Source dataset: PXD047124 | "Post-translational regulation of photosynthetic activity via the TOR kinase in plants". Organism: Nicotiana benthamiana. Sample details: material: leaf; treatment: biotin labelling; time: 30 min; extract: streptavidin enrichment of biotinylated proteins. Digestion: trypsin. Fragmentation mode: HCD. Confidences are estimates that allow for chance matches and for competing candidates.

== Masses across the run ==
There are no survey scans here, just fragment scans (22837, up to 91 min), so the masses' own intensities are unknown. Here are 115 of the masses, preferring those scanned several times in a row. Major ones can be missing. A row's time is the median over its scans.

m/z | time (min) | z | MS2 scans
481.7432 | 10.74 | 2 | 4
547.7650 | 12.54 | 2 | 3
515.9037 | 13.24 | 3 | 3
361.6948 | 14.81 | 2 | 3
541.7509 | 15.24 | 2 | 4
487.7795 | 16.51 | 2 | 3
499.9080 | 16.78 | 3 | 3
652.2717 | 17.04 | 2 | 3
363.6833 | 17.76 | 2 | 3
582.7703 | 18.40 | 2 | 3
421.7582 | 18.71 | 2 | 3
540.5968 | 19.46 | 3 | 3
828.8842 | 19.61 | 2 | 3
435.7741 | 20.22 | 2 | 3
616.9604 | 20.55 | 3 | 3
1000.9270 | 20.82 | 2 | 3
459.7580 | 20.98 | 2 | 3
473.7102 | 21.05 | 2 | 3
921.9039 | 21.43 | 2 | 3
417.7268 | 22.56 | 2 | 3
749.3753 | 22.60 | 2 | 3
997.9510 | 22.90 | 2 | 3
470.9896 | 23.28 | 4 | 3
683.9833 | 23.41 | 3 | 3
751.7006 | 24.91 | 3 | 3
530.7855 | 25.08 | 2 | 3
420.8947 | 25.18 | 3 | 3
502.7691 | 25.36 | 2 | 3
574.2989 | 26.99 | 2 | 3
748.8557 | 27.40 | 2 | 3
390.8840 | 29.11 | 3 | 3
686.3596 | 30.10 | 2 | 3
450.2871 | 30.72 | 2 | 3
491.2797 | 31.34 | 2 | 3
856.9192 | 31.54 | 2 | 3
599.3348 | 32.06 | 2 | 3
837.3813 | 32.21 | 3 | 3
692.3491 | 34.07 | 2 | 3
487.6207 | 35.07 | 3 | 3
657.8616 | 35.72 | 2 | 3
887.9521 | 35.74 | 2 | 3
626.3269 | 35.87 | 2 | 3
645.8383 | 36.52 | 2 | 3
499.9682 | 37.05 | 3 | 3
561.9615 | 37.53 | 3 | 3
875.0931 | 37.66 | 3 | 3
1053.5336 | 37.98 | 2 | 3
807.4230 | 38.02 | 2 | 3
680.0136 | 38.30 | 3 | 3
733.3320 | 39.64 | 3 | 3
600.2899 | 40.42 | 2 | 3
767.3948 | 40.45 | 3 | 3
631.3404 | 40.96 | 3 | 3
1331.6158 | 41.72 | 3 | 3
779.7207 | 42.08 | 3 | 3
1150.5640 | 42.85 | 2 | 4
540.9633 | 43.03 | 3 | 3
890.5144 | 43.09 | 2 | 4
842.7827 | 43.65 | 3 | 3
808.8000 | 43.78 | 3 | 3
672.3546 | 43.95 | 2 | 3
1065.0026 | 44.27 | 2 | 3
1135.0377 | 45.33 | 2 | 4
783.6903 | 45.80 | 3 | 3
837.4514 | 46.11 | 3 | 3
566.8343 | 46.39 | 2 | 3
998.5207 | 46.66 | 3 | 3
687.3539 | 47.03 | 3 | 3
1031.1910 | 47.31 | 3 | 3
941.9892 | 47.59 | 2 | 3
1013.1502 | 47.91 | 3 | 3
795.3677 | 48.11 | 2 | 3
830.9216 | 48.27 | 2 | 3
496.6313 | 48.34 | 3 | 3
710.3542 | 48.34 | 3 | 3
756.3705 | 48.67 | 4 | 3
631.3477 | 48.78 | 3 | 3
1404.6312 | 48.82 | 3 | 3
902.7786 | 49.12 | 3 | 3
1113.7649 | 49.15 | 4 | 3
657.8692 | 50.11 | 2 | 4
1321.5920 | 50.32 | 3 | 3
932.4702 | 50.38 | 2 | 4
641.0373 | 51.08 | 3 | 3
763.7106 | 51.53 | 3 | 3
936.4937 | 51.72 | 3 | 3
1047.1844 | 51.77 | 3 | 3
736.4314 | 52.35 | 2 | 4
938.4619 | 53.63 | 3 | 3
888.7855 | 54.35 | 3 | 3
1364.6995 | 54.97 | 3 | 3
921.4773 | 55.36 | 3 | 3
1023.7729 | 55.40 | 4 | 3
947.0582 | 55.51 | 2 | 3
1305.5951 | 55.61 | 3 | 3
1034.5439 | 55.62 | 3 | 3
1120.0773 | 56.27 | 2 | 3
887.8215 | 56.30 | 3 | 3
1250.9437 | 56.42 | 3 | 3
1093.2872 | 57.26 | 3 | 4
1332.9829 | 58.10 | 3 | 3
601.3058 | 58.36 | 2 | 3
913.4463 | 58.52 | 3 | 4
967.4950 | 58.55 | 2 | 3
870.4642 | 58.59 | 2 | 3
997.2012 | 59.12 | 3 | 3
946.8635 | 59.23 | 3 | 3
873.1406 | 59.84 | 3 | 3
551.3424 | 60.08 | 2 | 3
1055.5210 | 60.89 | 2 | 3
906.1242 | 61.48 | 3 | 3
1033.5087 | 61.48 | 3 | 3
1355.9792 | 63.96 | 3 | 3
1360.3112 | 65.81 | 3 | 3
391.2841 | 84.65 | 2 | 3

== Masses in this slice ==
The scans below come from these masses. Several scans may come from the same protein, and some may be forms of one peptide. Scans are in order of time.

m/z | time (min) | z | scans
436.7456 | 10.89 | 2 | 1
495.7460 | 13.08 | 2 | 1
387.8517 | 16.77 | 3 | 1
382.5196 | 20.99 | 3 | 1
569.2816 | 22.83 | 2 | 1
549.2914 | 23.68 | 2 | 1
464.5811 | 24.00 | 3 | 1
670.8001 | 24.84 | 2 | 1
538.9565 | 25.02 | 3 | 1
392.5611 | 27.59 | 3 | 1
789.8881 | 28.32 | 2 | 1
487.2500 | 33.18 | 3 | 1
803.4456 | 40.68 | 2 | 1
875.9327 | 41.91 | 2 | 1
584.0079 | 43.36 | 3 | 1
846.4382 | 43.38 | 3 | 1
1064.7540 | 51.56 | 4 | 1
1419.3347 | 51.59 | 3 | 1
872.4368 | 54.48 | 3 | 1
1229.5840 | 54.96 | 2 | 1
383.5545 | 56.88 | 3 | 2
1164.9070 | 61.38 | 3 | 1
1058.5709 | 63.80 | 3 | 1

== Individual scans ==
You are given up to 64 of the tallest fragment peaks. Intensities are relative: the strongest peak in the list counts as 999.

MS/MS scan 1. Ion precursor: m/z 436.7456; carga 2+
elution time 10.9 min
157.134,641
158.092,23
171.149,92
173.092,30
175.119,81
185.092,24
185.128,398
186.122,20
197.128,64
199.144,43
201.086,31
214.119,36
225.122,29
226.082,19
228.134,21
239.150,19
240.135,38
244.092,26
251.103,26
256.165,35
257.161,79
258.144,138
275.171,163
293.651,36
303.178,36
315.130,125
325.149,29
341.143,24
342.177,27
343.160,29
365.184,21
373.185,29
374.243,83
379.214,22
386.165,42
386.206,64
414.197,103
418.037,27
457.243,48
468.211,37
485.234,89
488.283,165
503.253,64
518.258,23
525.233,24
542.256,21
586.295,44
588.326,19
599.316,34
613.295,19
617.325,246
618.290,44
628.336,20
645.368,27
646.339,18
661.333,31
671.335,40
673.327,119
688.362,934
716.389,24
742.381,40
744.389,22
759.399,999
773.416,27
Peak labels:
  275.171 y2 +QK
  374.243 y3 +V
  488.283 y4 +N
  617.325 y5 +E
  688.362 y6 +A
  759.399 y7 +A
  185.128 b2 +IA
  256.165 b3 +A
  257.161 y2-H2O
  258.144 y2-NH3
  599.316 y5-H2O
  671.335 y6-NH3
  157.134 a2
  173.092 int. AE-CO
  186.122 int. NV-CO
  201.086 int. AE
  214.119 int. NV
  226.082 int. EN-H2O
  228.134 int. VQ
  244.092 int. EN
  315.130 int. AEN
  325.149 int. ENV-H2O
  342.177 int. NVQ
  343.160 int. ENV
  386.165 int. AAEN
  414.197 int. AENV
Peptide candidates: {"IAAENVQK": 0.99}

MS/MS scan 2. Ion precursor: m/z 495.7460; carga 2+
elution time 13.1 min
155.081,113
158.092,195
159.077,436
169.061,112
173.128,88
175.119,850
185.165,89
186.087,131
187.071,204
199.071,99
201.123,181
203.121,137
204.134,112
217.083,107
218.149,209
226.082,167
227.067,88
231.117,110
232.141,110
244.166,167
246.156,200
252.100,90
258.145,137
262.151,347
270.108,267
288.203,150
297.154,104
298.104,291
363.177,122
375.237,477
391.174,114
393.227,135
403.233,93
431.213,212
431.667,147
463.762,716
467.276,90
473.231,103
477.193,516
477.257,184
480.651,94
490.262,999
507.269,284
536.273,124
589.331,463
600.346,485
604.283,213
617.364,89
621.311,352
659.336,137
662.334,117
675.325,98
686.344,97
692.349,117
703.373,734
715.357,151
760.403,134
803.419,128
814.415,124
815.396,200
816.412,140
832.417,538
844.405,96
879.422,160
Peak labels:
  175.119 y1 +R
  262.151 y2 +S
  375.237 y3 +I
  490.262 y4 +D
  589.331 y5 +V
  703.373 y6 +N
  832.417 y7 +E
  159.077 b2 +GT
  158.092 y1-NH3
  473.231 y4-NH3
  686.344 y6-NH3
  815.396 y7-NH3
  270.108 b3-H2O
  173.128 int. IS-CO
  201.123 int. IS
Peptide candidates: {"GTENVDISR": 0.99}

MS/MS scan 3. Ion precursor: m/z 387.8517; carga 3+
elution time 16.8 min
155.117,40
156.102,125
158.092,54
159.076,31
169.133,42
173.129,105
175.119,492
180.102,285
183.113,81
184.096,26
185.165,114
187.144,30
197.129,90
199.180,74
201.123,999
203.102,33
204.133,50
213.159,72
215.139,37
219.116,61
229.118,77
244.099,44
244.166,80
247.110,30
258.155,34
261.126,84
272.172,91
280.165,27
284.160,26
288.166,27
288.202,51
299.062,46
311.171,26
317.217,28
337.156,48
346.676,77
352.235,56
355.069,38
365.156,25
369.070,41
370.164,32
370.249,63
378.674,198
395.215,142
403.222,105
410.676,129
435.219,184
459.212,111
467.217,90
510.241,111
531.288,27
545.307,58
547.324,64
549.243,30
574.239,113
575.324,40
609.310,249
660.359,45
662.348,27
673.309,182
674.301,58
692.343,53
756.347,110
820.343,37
Peak labels:
  175.119 y1 +R
  459.212 y3 +HM(ox)
  574.239 y4 +D
  673.309 y5 +V
  337.156 y5++
  820.343 y6 +M(ox)
  410.676 y6++
  467.217 y7++ +I
  229.118 b2 +DI
  158.092 y1-NH3
  258.155 y2-CH4SO
  395.215 y3-CH4SO
  510.241 y4-CH4SO
  609.310 y5-CH4SO
  756.347 y6-CH4SO
  378.674 y6-CH4SO++
  435.219 y7-CH4SO++
  201.123 a2
Peptide candidates: {"DIIM(ox)VDHM(ox)R": 0.99}

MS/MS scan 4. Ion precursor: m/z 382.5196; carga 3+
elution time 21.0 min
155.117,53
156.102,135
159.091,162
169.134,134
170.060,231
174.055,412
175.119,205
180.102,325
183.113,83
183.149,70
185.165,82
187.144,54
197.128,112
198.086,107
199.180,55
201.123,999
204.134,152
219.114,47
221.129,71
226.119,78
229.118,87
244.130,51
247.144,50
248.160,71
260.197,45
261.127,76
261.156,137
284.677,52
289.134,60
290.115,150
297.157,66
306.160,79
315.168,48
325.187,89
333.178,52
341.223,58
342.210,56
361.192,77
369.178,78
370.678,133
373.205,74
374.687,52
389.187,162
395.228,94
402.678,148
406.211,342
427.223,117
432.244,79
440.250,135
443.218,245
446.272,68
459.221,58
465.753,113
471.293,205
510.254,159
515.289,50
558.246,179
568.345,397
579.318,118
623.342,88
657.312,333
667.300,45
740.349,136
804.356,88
Against scan 3, the neutral mass is about 16.00 Da lighter. The peaks in common include that scan's b2 and y1. Moved by the same mass, divided by the ion's charge: that scan's y3 to 443.218, y4 to 558.246, y5 to 657.312, y6 to 804.356, y6++ to 402.678.
Peak labels:
  175.119 y1 +R
  306.160 y2 +M
  443.218 y3 +H
  558.246 y4 +D
  657.312 y5 +V
  804.356 y6 +M(ox)
  402.678 y6++
  459.221 y7++ +I
  229.118 b2 +DI
  289.134 y2-NH3
  740.349 y6-CH4SO
  370.678 y6-CH4SO++
  427.223 y7-CH4SO++
  201.123 a2
Peptide candidates: {"DIIM(ox)VDHMR": 0.99}

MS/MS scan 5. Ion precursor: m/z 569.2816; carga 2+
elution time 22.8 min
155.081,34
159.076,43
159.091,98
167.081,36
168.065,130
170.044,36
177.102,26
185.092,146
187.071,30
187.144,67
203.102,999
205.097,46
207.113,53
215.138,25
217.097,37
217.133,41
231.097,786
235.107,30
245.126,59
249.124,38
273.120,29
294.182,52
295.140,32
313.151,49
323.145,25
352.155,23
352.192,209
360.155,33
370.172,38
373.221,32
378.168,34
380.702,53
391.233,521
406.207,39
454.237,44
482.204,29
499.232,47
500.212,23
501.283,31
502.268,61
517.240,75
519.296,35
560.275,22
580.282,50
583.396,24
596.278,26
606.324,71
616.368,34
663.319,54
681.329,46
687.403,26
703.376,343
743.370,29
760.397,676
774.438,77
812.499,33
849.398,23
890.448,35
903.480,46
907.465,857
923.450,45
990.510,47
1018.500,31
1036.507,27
Peak labels:
  294.182 y2 +FK
  391.233 y3 +P
  519.296 y4 +Q
  606.324 y5 +S
  703.376 y6 +P
  352.192 y6++
  760.397 y7 +G
  380.702 y7++
  907.465 y8 +F
  454.237 y8++
  1036.507 y9 +E
  231.097 b2 +TE
  378.168 b3 +F
  373.221 y3-H2O
  501.283 y4-H2O
  502.268 y4-NH3
  743.370 y7-NH3
  890.448 y8-NH3
  1018.500 y9-H2O
  360.155 b3-H2O
  203.102 a2
  560.275 prec-H2O++
  155.081 int. GP
  167.081 int. PS-H2O
  177.102 int. FG-CO
  185.092 int. PS
  205.097 int. FG
  217.133 int. PF-CO
  245.126 int. PF
  295.140 int. PSQ-H2O
  313.151 int. PSQ
  370.172 int. GPSQ
Peptide candidates: {"TEFGPSQPFK": 0.99}

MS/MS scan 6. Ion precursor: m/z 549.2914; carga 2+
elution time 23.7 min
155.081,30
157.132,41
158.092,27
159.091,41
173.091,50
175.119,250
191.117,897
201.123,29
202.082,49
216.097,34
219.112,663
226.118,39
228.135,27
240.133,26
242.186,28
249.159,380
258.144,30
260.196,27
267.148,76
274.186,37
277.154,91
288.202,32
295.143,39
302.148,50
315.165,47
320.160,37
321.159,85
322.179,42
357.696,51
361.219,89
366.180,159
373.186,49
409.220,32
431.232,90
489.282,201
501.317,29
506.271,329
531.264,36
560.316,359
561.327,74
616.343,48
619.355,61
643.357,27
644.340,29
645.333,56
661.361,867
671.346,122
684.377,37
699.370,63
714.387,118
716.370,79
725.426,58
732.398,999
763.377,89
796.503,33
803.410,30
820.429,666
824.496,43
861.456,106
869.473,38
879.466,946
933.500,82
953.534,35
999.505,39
Peak labels:
  175.119 y1 +R
  274.186 y2 +V
  361.219 y3 +S
  489.282 y4 +Q
  560.316 y5 +A
  661.361 y6 +T
  732.398 y7 +A
  879.466 y8 +F
  219.112 b2 +AF
  366.180 b3 +F
  158.092 y1-NH3
  643.357 y6-H2O
  644.340 y6-NH3
  322.179 y6-H2O++
  714.387 y7-H2O
  357.696 y7-H2O++
  861.456 y8-H2O
  431.232 y8-H2O++
  191.117 a2
  155.081 int. AT-H2O
  173.091 int. AT
  216.097 int. QS
  267.148 int. FF-CO
  295.143 int. FF
  302.148 int. FAT-H2O
  315.165 int. QSV
  320.160 int. FAT
Peptide candidates: {"AFFATAQSVR": 0.99}

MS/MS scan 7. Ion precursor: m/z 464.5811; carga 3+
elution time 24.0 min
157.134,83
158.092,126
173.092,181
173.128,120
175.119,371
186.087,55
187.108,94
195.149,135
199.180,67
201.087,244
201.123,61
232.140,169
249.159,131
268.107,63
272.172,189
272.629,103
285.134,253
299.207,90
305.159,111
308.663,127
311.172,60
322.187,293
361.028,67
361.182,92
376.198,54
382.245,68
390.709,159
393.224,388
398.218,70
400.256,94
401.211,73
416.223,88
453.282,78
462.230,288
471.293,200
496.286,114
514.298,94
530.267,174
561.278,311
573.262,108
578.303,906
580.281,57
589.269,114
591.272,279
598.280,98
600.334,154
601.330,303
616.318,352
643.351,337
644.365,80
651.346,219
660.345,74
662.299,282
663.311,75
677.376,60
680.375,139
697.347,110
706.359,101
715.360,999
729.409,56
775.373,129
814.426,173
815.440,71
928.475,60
Peak labels:
  175.119 y1 +R
  322.187 y2 +F
  393.224 y3 +A
  578.303 y5 +NA
  677.376 y6 +V
  299.207 b3 +KGI
  400.256 b4 +T
  471.293 b5 +A
  600.334 b6 +E
  715.360 b7 +D
  814.426 b8 +V
  928.475 b9 +N
  158.092 y1-NH3
  305.159 y2-NH3
  376.198 y3-NH3
  561.278 y5-NH3
  660.345 y6-NH3
  775.373 y7-NH3
  382.245 b4-H2O
  453.282 b5-H2O
  697.347 b7-H2O
  173.092 int. TA
  186.087 int. NA
  201.087 int. AE
Peptide candidates: {"KGITAEDVNAAFR": 0.99}

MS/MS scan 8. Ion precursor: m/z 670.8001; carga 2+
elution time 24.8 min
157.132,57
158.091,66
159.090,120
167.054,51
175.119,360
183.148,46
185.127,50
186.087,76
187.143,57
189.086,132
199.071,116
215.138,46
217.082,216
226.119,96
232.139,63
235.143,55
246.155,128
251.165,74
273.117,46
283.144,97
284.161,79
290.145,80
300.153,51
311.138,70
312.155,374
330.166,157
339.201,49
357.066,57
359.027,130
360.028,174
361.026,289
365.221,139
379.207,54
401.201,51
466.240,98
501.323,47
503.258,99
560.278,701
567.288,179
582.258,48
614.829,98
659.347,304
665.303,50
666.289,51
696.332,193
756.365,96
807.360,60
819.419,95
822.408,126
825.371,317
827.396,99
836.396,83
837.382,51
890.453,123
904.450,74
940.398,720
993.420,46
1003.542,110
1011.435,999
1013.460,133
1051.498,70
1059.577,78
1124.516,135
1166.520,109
Peak labels:
  175.119 y1 +R
  232.139 y2 +G
  379.207 y3 +F
  466.240 y4 +S
  567.288 y5 +T
  696.332 y6 +E
  825.371 y7 +E
  940.398 y8 +D
  1011.435 y9 +A
  1124.516 y10 +I
  217.082 b2 +DT
  330.166 b3 +I
  401.201 b4 +A
  158.091 y1-NH3
  807.360 y7-H2O
  993.420 y9-H2O
  199.071 b2-H2O
  312.155 b3-H2O
  189.086 a2
  157.132 int. IA-CO
  185.127 int. IA
  187.143 int. TI-CO
  215.138 int. TI
  300.153 int. IAD
Peptide candidates: {"DTIADEETSFGR": 0.99}
Probable co-eluting peptide: LPQLAGSSIEGAAK (2+), giving b3 339.201, y9 819.419, y10 890.453, y11 1003.542

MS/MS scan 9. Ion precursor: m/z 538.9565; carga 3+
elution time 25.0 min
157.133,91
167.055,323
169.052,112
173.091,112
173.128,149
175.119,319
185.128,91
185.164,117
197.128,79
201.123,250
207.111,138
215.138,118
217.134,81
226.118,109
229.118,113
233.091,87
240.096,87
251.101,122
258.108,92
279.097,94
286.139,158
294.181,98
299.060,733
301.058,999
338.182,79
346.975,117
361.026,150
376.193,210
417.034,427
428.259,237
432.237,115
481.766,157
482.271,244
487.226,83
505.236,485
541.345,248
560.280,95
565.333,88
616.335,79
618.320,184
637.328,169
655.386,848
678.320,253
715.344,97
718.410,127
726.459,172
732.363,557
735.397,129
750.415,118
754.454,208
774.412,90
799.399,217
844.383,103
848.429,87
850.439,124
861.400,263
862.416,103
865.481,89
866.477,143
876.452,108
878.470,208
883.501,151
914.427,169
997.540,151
Peak labels:
  175.119 y1 +R
  376.193 y3 +SN
  505.236 y4 +E
  618.320 y5 +I
  732.363 y6 +N
  861.400 y7 +E
  428.259 b4
  541.345 b5 +I
  655.386 b6 +N
  754.454 b7 +V
  883.501 b8 +E
  997.540 b9 +N
  487.226 y4-H2O
  844.383 y7-NH3
  865.481 b8-H2O
  866.477 b8-NH3
  726.459 a7
Peptide candidates: {"RLASINVENIESNR": 0.99}

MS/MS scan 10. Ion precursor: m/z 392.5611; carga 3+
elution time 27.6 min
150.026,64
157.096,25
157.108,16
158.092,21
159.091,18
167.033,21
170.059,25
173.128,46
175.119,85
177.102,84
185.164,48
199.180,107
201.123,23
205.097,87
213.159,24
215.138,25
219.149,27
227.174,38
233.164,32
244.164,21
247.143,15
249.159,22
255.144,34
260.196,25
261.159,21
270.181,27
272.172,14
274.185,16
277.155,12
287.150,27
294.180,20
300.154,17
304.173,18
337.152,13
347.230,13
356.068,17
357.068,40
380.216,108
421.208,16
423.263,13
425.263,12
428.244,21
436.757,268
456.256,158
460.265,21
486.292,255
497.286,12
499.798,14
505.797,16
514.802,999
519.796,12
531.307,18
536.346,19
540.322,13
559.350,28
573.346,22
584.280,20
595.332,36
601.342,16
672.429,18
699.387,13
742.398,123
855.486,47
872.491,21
Peak labels:
  175.119 y1 +R
  272.172 y2 +P
  456.256 y4 +PS
  380.216 y6++ +FR
  436.757 y7++ +I
  486.292 y8++ +V
  514.802 y9++ +G
  205.097 b2 +FG
  157.108 y1-H2O
  158.092 y1-NH3
  255.144 y2-NH3
  595.332 y5-NH3
  742.398 y6-NH3
  855.486 y7-NH3
  428.244 y7-NH3++
  505.797 y9-H2O++
  177.102 a2
  157.096 int. GV
  185.164 int. VI-CO
  213.159 int. VI
  233.164 int. IF-CO
  261.159 int. IF
  270.181 int. GVI
Peptide candidates: {"FGVIFRPSPR": 0.99}

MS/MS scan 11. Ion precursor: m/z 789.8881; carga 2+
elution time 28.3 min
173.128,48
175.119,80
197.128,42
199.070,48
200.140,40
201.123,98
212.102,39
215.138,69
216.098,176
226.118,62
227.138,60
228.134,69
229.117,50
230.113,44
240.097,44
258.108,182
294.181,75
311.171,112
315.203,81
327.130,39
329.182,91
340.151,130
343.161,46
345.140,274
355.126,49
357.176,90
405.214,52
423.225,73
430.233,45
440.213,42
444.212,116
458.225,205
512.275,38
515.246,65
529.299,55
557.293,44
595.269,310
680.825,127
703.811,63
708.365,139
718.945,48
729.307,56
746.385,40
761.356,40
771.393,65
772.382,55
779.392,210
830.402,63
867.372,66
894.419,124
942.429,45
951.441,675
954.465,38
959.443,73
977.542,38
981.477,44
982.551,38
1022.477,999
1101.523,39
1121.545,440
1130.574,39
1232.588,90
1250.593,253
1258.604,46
Peak labels:
  294.181 y2 +FK
  423.225 y3 +E
  595.269 y5 +GD
  779.392 y7 +AL
  894.419 y8 +D
  951.441 y9 +G
  1022.477 y10 +A
  1121.545 y11 +V
  1250.593 y12 +E
  201.123 b2 +IS
  329.182 b3 +Q
  458.225 b4 +E
  557.293 b5 +V
  405.214 y3-H2O
  1232.588 y12-H2O
  680.825 y13-H2O++
  311.171 b3-H2O
  440.213 b4-H2O
  173.128 a2
  529.299 a5
  216.098 int. SQ
  228.134 int. VAG
  229.117 int. EV
  230.113 int. QE-CO
  240.097 int. QE-H2O
  258.108 int. QE
  327.130 int. SQE-H2O
  343.161 int. VAGD
  345.140 int. SQE
  357.176 int. QEV
  444.212 int. SQEV
Peptide candidates: {"ISQEVAGDALGDEFK": 0.99}

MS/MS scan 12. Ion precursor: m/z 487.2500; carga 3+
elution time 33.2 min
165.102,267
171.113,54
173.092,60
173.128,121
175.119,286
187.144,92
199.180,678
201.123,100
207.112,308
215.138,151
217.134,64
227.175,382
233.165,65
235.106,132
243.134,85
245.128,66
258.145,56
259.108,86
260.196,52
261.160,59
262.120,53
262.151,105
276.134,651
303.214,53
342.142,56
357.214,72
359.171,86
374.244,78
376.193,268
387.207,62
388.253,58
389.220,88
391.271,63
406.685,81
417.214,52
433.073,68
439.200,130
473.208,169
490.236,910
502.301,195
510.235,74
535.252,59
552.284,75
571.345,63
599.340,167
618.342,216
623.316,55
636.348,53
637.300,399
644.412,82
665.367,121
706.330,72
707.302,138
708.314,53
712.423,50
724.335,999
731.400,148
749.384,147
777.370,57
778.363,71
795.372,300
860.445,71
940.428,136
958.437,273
Peak labels:
  175.119 y1 +R
  262.151 y2 +S
  376.193 y3 +N
  490.236 y4 +N
  637.300 y5 +F
  724.335 y6 +S
  795.372 y7 +A
  958.437 y8 +Y
  227.175 b2 +LI
  374.244 b3 +F
  502.301 b4 +Q
  665.367 b5 +Y
  359.171 y3-NH3
  473.208 y4-NH3
  706.330 y6-H2O
  777.370 y7-H2O
  940.428 y8-H2O
  199.180 a2
  207.112 int. YA-CO
  233.165 int. IF-CO
  235.106 int. YA
  261.160 int. IF
  262.120 int. FN
  276.134 int. FQ
  389.220 int. IFQ
  439.200 int. FQY
  510.235 int. FQYA
  552.284 int. IFQY
Peptide candidates: {"LIFQYASFNNSR": 0.99}

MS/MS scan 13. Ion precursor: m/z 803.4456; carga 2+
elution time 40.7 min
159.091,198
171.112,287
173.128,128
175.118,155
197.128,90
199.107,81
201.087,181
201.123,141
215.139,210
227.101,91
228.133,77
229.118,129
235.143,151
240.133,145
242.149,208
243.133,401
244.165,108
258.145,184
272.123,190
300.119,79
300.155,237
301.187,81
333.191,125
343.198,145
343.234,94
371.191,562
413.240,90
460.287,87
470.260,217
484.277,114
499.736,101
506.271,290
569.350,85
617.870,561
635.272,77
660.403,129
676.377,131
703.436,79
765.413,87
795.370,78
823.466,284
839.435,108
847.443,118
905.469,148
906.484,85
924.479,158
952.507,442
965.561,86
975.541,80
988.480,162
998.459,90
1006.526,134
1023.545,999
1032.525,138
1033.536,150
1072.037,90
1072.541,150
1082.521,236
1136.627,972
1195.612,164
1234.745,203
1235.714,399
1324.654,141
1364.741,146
Peak labels:
  175.118 y1 +R
  460.287 y4 +TAL
  660.403 y6 +TV
  823.466 y7 +Y
  952.507 y8 +E
  1023.545 y9 +A
  1136.627 y10 +I
  1364.741 y12 +EV
  171.112 b2 +VA
  242.149 b3 +A
  371.191 b4 +E
  470.260 b5 +V
  1006.526 y9-NH3
  765.413 b8-H2O
  343.198 a4
  173.128 int. TV-CO
  201.087 int. AE
  201.123 int. TV
  229.118 int. EV
  272.123 int. AAE
  300.155 int. AEV
Peptide candidates: {"VAAEVIAEYTVTALR": 0.99}
Probable co-eluting peptide: AVIELENYGLPFSR (2+), giving b4 413.240, y4 506.271, y6 676.377, y7 839.435, y9 1082.521, y10 1195.612, y11 1324.654

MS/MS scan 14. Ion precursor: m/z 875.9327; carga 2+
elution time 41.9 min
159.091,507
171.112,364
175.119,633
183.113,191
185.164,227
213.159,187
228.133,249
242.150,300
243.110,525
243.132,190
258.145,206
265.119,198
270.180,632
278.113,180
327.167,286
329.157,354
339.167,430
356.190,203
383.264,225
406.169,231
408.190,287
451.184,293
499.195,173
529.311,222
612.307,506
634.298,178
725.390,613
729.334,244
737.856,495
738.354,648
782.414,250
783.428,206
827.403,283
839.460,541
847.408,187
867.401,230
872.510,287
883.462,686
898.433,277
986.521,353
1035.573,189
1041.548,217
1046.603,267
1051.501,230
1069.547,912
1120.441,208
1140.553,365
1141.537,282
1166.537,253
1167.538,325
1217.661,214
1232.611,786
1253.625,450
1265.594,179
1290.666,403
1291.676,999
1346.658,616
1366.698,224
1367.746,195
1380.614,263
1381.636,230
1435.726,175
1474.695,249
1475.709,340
Peak labels:
  175.119 y1 +R
  634.298 y6
  847.408 y8 +NV
  1051.501 y10 +GF
  1166.537 y11 +D
  1265.594 y12 +V
  1380.614 y13 +D
  171.112 b2 +GL
  270.180 b3 +V
  1167.538 y11 isotope
Peptide candidates: {"GLVVDVDGFNVAMDAAR as its M+2 isotope": 0.90}

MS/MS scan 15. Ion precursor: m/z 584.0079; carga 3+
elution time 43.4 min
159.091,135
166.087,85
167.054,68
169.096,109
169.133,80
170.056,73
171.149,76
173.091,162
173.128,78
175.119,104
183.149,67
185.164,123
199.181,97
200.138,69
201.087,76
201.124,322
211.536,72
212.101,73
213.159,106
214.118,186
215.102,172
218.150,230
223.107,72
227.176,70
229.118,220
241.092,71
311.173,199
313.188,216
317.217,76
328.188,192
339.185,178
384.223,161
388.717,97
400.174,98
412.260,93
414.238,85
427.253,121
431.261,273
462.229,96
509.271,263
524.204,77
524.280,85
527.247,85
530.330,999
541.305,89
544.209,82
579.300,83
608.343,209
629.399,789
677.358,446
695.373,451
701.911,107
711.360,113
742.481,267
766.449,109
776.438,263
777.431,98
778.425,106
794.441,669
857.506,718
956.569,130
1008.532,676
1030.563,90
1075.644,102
Peak labels:
  218.150 y2 +AK
  317.217 y3 +V
  431.261 y4 +N
  530.330 y5 +V
  629.399 y6 +V
  742.481 y7 +L
  857.506 y8 +D
  956.569 y9 +V
  509.271 b5
  608.343 b6 +V
  695.373 b7 +S
  794.441 b8 +V
  1008.532 b10 +VD
  200.138 y2-H2O
  201.124 y2-NH3
  414.238 y4-NH3
  677.358 b7-H2O
  776.438 b8-H2O
  169.133 a2
  766.449 a8
  185.164 int. LV-CO
  212.101 int. PN
  213.159 int. LV
  214.118 int. NV
  215.102 int. VD
  229.118 int. DL
  311.173 int. PNV
  313.188 int. VVN
  328.188 int. VDL
  384.223 int. VNVA
  427.253 int. VVDL
Peptide candidates: {"VPTPNVSVVDLVVNVAK": 0.99}

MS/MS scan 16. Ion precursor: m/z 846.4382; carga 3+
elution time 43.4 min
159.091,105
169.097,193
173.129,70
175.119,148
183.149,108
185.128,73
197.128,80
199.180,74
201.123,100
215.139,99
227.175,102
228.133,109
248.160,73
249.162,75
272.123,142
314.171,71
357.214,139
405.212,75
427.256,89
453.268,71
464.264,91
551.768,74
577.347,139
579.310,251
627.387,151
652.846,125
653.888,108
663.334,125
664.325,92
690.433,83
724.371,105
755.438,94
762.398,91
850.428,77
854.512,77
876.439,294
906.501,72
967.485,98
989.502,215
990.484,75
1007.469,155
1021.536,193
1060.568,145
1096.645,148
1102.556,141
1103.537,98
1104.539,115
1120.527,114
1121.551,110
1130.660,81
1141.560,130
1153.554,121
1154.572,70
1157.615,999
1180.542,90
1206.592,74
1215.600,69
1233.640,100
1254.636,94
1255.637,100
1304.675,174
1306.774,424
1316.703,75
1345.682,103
Peak labels:
  248.160 y2 +TK
  663.334 y6
  762.398 y7 +V
  876.439 y8 +N
  1060.568 y10 +AI
  1157.615 y11 +P
  579.310 y11++
  1304.675 y12 +F
  652.846 y12++
  405.212 b3 +LYQ
  664.325 b5 +MQ
  1007.469 b9
  1120.527 b10 +L
  1233.640 b11 +L
  1102.556 b10-H2O
  1103.537 b10-NH3
  1215.600 b11-H2O
  249.162 a2
  1104.539 b10-NH3 isotope
Peptide candidates: {"LYQMQANGTLLFPAINVNDSVTK": 0.99}

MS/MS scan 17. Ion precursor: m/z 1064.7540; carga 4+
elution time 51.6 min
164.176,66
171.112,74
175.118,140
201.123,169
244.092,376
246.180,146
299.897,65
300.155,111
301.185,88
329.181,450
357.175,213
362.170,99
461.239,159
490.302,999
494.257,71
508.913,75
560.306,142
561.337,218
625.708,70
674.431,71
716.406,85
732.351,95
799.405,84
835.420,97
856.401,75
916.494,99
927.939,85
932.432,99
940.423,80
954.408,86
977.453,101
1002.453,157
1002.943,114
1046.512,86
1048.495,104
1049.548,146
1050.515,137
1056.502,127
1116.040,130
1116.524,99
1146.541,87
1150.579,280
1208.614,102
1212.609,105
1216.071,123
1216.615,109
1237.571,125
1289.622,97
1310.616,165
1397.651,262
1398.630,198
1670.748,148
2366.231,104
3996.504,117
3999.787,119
Peak labels:
  246.180 y2 +VK
  490.302 y4 +PF
  561.337 y5 +A
  674.431 y6 +L
  1049.548 y9 +TNC(cam)
  1150.579 y10 +T
  1310.616 y11 +C(cam)
  1397.651 y12 +S
  1670.748 y30++
  244.092 b3 +GAD
  357.175 b4 +I
  1237.571 b23++
  1146.541 y21-H2O++
  799.405 b8-H2O
  329.181 a4
  171.112 int. VA
  201.123 int. IS
  300.155 int. ADI
  362.170 int. PTY
  461.239 int. PTYV
  560.306 int. PTYVV
Peptide candidates: {"GADIPTYVVGVN(deam)EQDYSHEVADIISNASC(cam)TTNC(cam)LAPFVK": 0.55, "GADIPTYVVGVNEQ(deam)DYSHEVADIISNASC(cam)TTNC(cam)LAPFVK": 0.15, "GADIPTYVVGVNEQDYSHEVADIISN(deam)ASC(cam)TTNC(cam)LAPFVK": 0.10, "GADIPTYVVGVNEQDYSHEVADIISNASC(cam)TTNC(cam)LAPFVK as its M+1 isotope": 0.10}
Either deamidation, or the instrument picked a heavier isotope.

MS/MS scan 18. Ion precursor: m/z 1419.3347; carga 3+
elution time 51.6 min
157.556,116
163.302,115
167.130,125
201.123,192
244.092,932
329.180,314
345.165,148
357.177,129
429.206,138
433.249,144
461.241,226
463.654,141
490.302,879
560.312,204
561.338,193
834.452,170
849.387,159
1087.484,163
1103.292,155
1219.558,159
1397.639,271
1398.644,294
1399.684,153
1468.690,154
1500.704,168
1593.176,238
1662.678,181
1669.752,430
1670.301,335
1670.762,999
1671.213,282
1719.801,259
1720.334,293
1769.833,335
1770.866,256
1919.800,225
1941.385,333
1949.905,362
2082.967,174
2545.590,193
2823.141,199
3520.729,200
Peak labels:
  490.302 y4
  561.338 y5 +A
  834.452 y7 +C(cam)L
  1397.639 y12
  1468.690 y13 +A
  1669.752 y15 +SN
  1719.801 y31++
  1949.905 y35++
  244.092 b3 +GAD
  357.177 b4 +I
  1941.385 y35-NH3++
  329.180 a4
  461.241 int. PTYV
  1398.644 y12 isotope
  1670.762 y15 isotope
Peptide candidates: {"GADIPTYVVGVNEQDYSHEVADIISNASC(cam)TTNC(cam)LAPFVK as its M+1 isotope": 0.80}

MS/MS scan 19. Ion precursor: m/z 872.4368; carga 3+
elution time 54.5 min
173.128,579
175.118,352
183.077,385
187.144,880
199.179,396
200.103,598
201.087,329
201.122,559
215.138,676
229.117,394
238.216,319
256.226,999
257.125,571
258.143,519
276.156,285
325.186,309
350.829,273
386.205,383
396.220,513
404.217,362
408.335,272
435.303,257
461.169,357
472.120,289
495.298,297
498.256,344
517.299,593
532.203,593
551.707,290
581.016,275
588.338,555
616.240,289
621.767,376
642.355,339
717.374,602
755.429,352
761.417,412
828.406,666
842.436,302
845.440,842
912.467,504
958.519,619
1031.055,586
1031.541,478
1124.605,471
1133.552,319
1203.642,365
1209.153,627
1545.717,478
Peak labels:
  276.156 y2 +EK
  404.217 y3 +Q
  517.299 y4 +I
  588.338 y5 +A
  717.374 y6 +E
  845.440 y7 +Q
  958.519 y8 +L
  215.138 b2 +TI
  642.355 b7
  755.429 b8 +I
  258.143 y2-H2O
  386.205 y3-H2O
  828.406 y7-NH3
  325.186 b4-H2O
  495.298 b6-H2O
  187.144 a2
Peptide candidates: {"TIGAVAEISEEEAEDLLQEAIQEK": 0.90}

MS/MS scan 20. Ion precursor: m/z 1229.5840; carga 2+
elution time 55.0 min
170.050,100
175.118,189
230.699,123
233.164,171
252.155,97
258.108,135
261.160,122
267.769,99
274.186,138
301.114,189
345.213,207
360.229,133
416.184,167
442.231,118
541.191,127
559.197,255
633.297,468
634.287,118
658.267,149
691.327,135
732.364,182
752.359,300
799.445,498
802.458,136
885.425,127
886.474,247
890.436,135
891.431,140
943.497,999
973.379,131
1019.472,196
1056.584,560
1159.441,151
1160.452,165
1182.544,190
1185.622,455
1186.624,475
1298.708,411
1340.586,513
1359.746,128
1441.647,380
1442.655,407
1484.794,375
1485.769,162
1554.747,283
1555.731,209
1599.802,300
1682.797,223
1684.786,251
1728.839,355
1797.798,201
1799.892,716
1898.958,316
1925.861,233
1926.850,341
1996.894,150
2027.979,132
Peak labels:
  175.118 y1 +R
  274.186 y2 +V
  799.445 y6
  886.474 y7 +S
  943.497 y8 +G
  1056.584 y9 +L
  1185.622 y10 +E
  1298.708 y11 +L
  1484.794 y12 +W
  1599.802 y13 +D
  1728.839 y14 +E
  1799.892 y15 +A
  1898.958 y16 +V
  301.114 b3 +DGQ
  559.197 b5 +EE
  658.267 b6 +V
  973.379 b9 +AED
  1159.441 b10 +W
  541.191 b5-H2O
  258.108 int. QE
  1160.452 b10 isotope
  1186.624 y10 isotope
Peptide candidates: {"DGQEEVAEDWLELGSPWEIVR as its M+1 isotope": 0.99}

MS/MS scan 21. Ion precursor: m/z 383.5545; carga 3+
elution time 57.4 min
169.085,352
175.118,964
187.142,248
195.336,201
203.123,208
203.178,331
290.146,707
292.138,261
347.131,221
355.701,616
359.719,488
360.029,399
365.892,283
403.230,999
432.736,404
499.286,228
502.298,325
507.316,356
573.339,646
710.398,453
Peak labels: none
Peptide candidates: no peptide assigned

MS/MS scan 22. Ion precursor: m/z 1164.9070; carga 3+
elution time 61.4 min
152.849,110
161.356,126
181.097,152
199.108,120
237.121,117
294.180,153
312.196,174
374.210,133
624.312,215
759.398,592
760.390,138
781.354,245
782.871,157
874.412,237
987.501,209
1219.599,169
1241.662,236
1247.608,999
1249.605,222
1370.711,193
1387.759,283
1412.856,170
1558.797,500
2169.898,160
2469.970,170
Peak labels:
  759.398 y7
  874.412 y8 +D
  987.501 y9 +L
  1247.608 y11 +PY
  624.312 y11++
  1558.797 y14 +PTL
  781.354 b7
  1219.599 b11
  181.097 int. PT-H2O
  199.108 int. PT
  374.210 int. LPY
Peptide candidates: {"FSN(deam)GFNIPDLISQELGAEPTLPYLDPELTGDK as its M+1 isotope": 0.50, "FSNGFN(deam)IPDLISQELGAEPTLPYLDPELTGDK as its M+1 isotope": 0.10}

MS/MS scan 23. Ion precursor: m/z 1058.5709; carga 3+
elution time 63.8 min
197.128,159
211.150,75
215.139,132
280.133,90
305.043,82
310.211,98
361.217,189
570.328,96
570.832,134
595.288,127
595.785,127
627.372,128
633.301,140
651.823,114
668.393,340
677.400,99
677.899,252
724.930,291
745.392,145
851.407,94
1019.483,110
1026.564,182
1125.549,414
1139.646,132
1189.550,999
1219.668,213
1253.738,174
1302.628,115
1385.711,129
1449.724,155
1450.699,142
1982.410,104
Peak labels: none
Peptide candidates: no confident match

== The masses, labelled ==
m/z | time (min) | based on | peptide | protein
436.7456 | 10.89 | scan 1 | IAAENVQK | Alanine--tRNA ligase (A0A1S4B5E8)
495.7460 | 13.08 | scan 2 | GTENVDISR | Selenoprotein O (A0A1U7YIG4)
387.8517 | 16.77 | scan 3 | DIIM(ox)VDHM(ox)R | SAHH
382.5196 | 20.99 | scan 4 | DIIM(ox)VDHMR | SAHH
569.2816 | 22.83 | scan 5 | TEFGPSQPFK | SAHH
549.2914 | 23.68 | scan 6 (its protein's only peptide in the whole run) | AFFATAQSVR | Alpha-1,4 glucan phosphorylase (A0A1S4C3K0) (rests on one peptide)
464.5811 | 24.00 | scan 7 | KGITAEDVNAAFR | GAPB
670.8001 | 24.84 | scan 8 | DTIADEETSFGR | Alanine--tRNA ligase (A0A1S4B5E8)
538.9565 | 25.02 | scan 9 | RLASINVENIESNR | Fructose-bisphosphate aldolase (A0A1U7YCG5)
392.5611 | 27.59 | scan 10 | FGVIFRPSPR | NADH dehydrogenase [ubiquinone] iron-sulfur protein 7, mitochondrial (A0A1U7XCG1)
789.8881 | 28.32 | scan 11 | ISQEVAGDALGDEFK | a variant or close relative of 40S ribosomal protein S6 (A0A1U7WRW2)
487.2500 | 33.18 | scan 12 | LIFQYASFNNSR | psbA
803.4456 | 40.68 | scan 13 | VAAEVIAEYTVTALR | Fructose-bisphosphate aldolase (A0A1U7YCG5)
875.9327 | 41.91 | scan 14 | GLVVDVDGFNVAMDAAR as its M+2 isotope | Alanine--tRNA ligase (A0A1S4B5E8)
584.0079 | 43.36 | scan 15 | VPTPNVSVVDLVVNVAK | GAPB
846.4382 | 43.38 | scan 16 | LYQMQANGTLLFPAINVNDSVTK | SAHH
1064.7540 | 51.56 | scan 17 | GADIPTYVVGVN(deam)EQDYSHEVADIISNASC(cam)TTNC(cam)LAPFVK (uncertain) | GAPB
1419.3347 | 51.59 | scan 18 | GADIPTYVVGVNEQDYSHEVADIISNASC(cam)TTNC(cam)LAPFVK as its M+1 isotope (uncertain) | GAPB, if the peptide is right
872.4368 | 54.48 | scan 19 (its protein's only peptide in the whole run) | TIGAVAEISEEEAEDLLQEAIQEK | Uncharacterized protein LOC104240752 isoform X1 (A0A1U7Y570) (rests on one peptide)
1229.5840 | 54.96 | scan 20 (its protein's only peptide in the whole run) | DGQEEVAEDWLELGSPWEIVR as its M+1 isotope | Alpha-1,4 glucan phosphorylase (A0A1S4C3K0) (rests on one peptide)
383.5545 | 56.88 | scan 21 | unassigned | -
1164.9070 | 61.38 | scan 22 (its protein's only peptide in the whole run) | FSN(deam)GFNIPDLISQELGAEPTLPYLDPELTGDK as its M+1 isotope (uncertain) | GDSL esterase/lipase LTL1-like (A0A1U7YIM1), if the peptide is right (rests on one peptide)
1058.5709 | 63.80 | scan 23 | unassigned | -

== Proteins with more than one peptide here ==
- Scans 1, 8 and 14: 3 peptides of Alanine--tRNA ligase (LOC107804690, A0A1S4B5E8, Nicotiana tabacum). These scans cover residues 450-461, 509-525 and 893-900 of its 1027 residues.
- Scans 3, 4, 5 and 16: 3 peptides of Adenosylhomocysteinase (SAHH, P68172, Nicotiana sylvestris). These scans cover residues 44-53, 213-235 and 329-337 of its 485 residues.
- Scans 6 and 20: 2 peptides of Alpha-1,4 glucan phosphorylase (LOC107814807, A0A1S4C3K0, Nicotiana tabacum). These scans cover residues 146-155 and 268-288 of its 1011 residues.
- Scans 7, 15 and 17: 3 peptides of Glyceraldehyde-3-phosphate dehydrogenase B, chloroplastic (GAPB, P09044, Nicotiana tabacum). These scans cover residues 180-218 and 290-319 of its 438 residues. Scan 18 may belong here too.
- Scans 9 and 13: 2 peptides of Fructose-bisphosphate aldolase (LOC104245697, A0A1U7YCG5, Nicotiana sylvestris). These scans cover residues 39-52 and 238-252 of its 357 residues.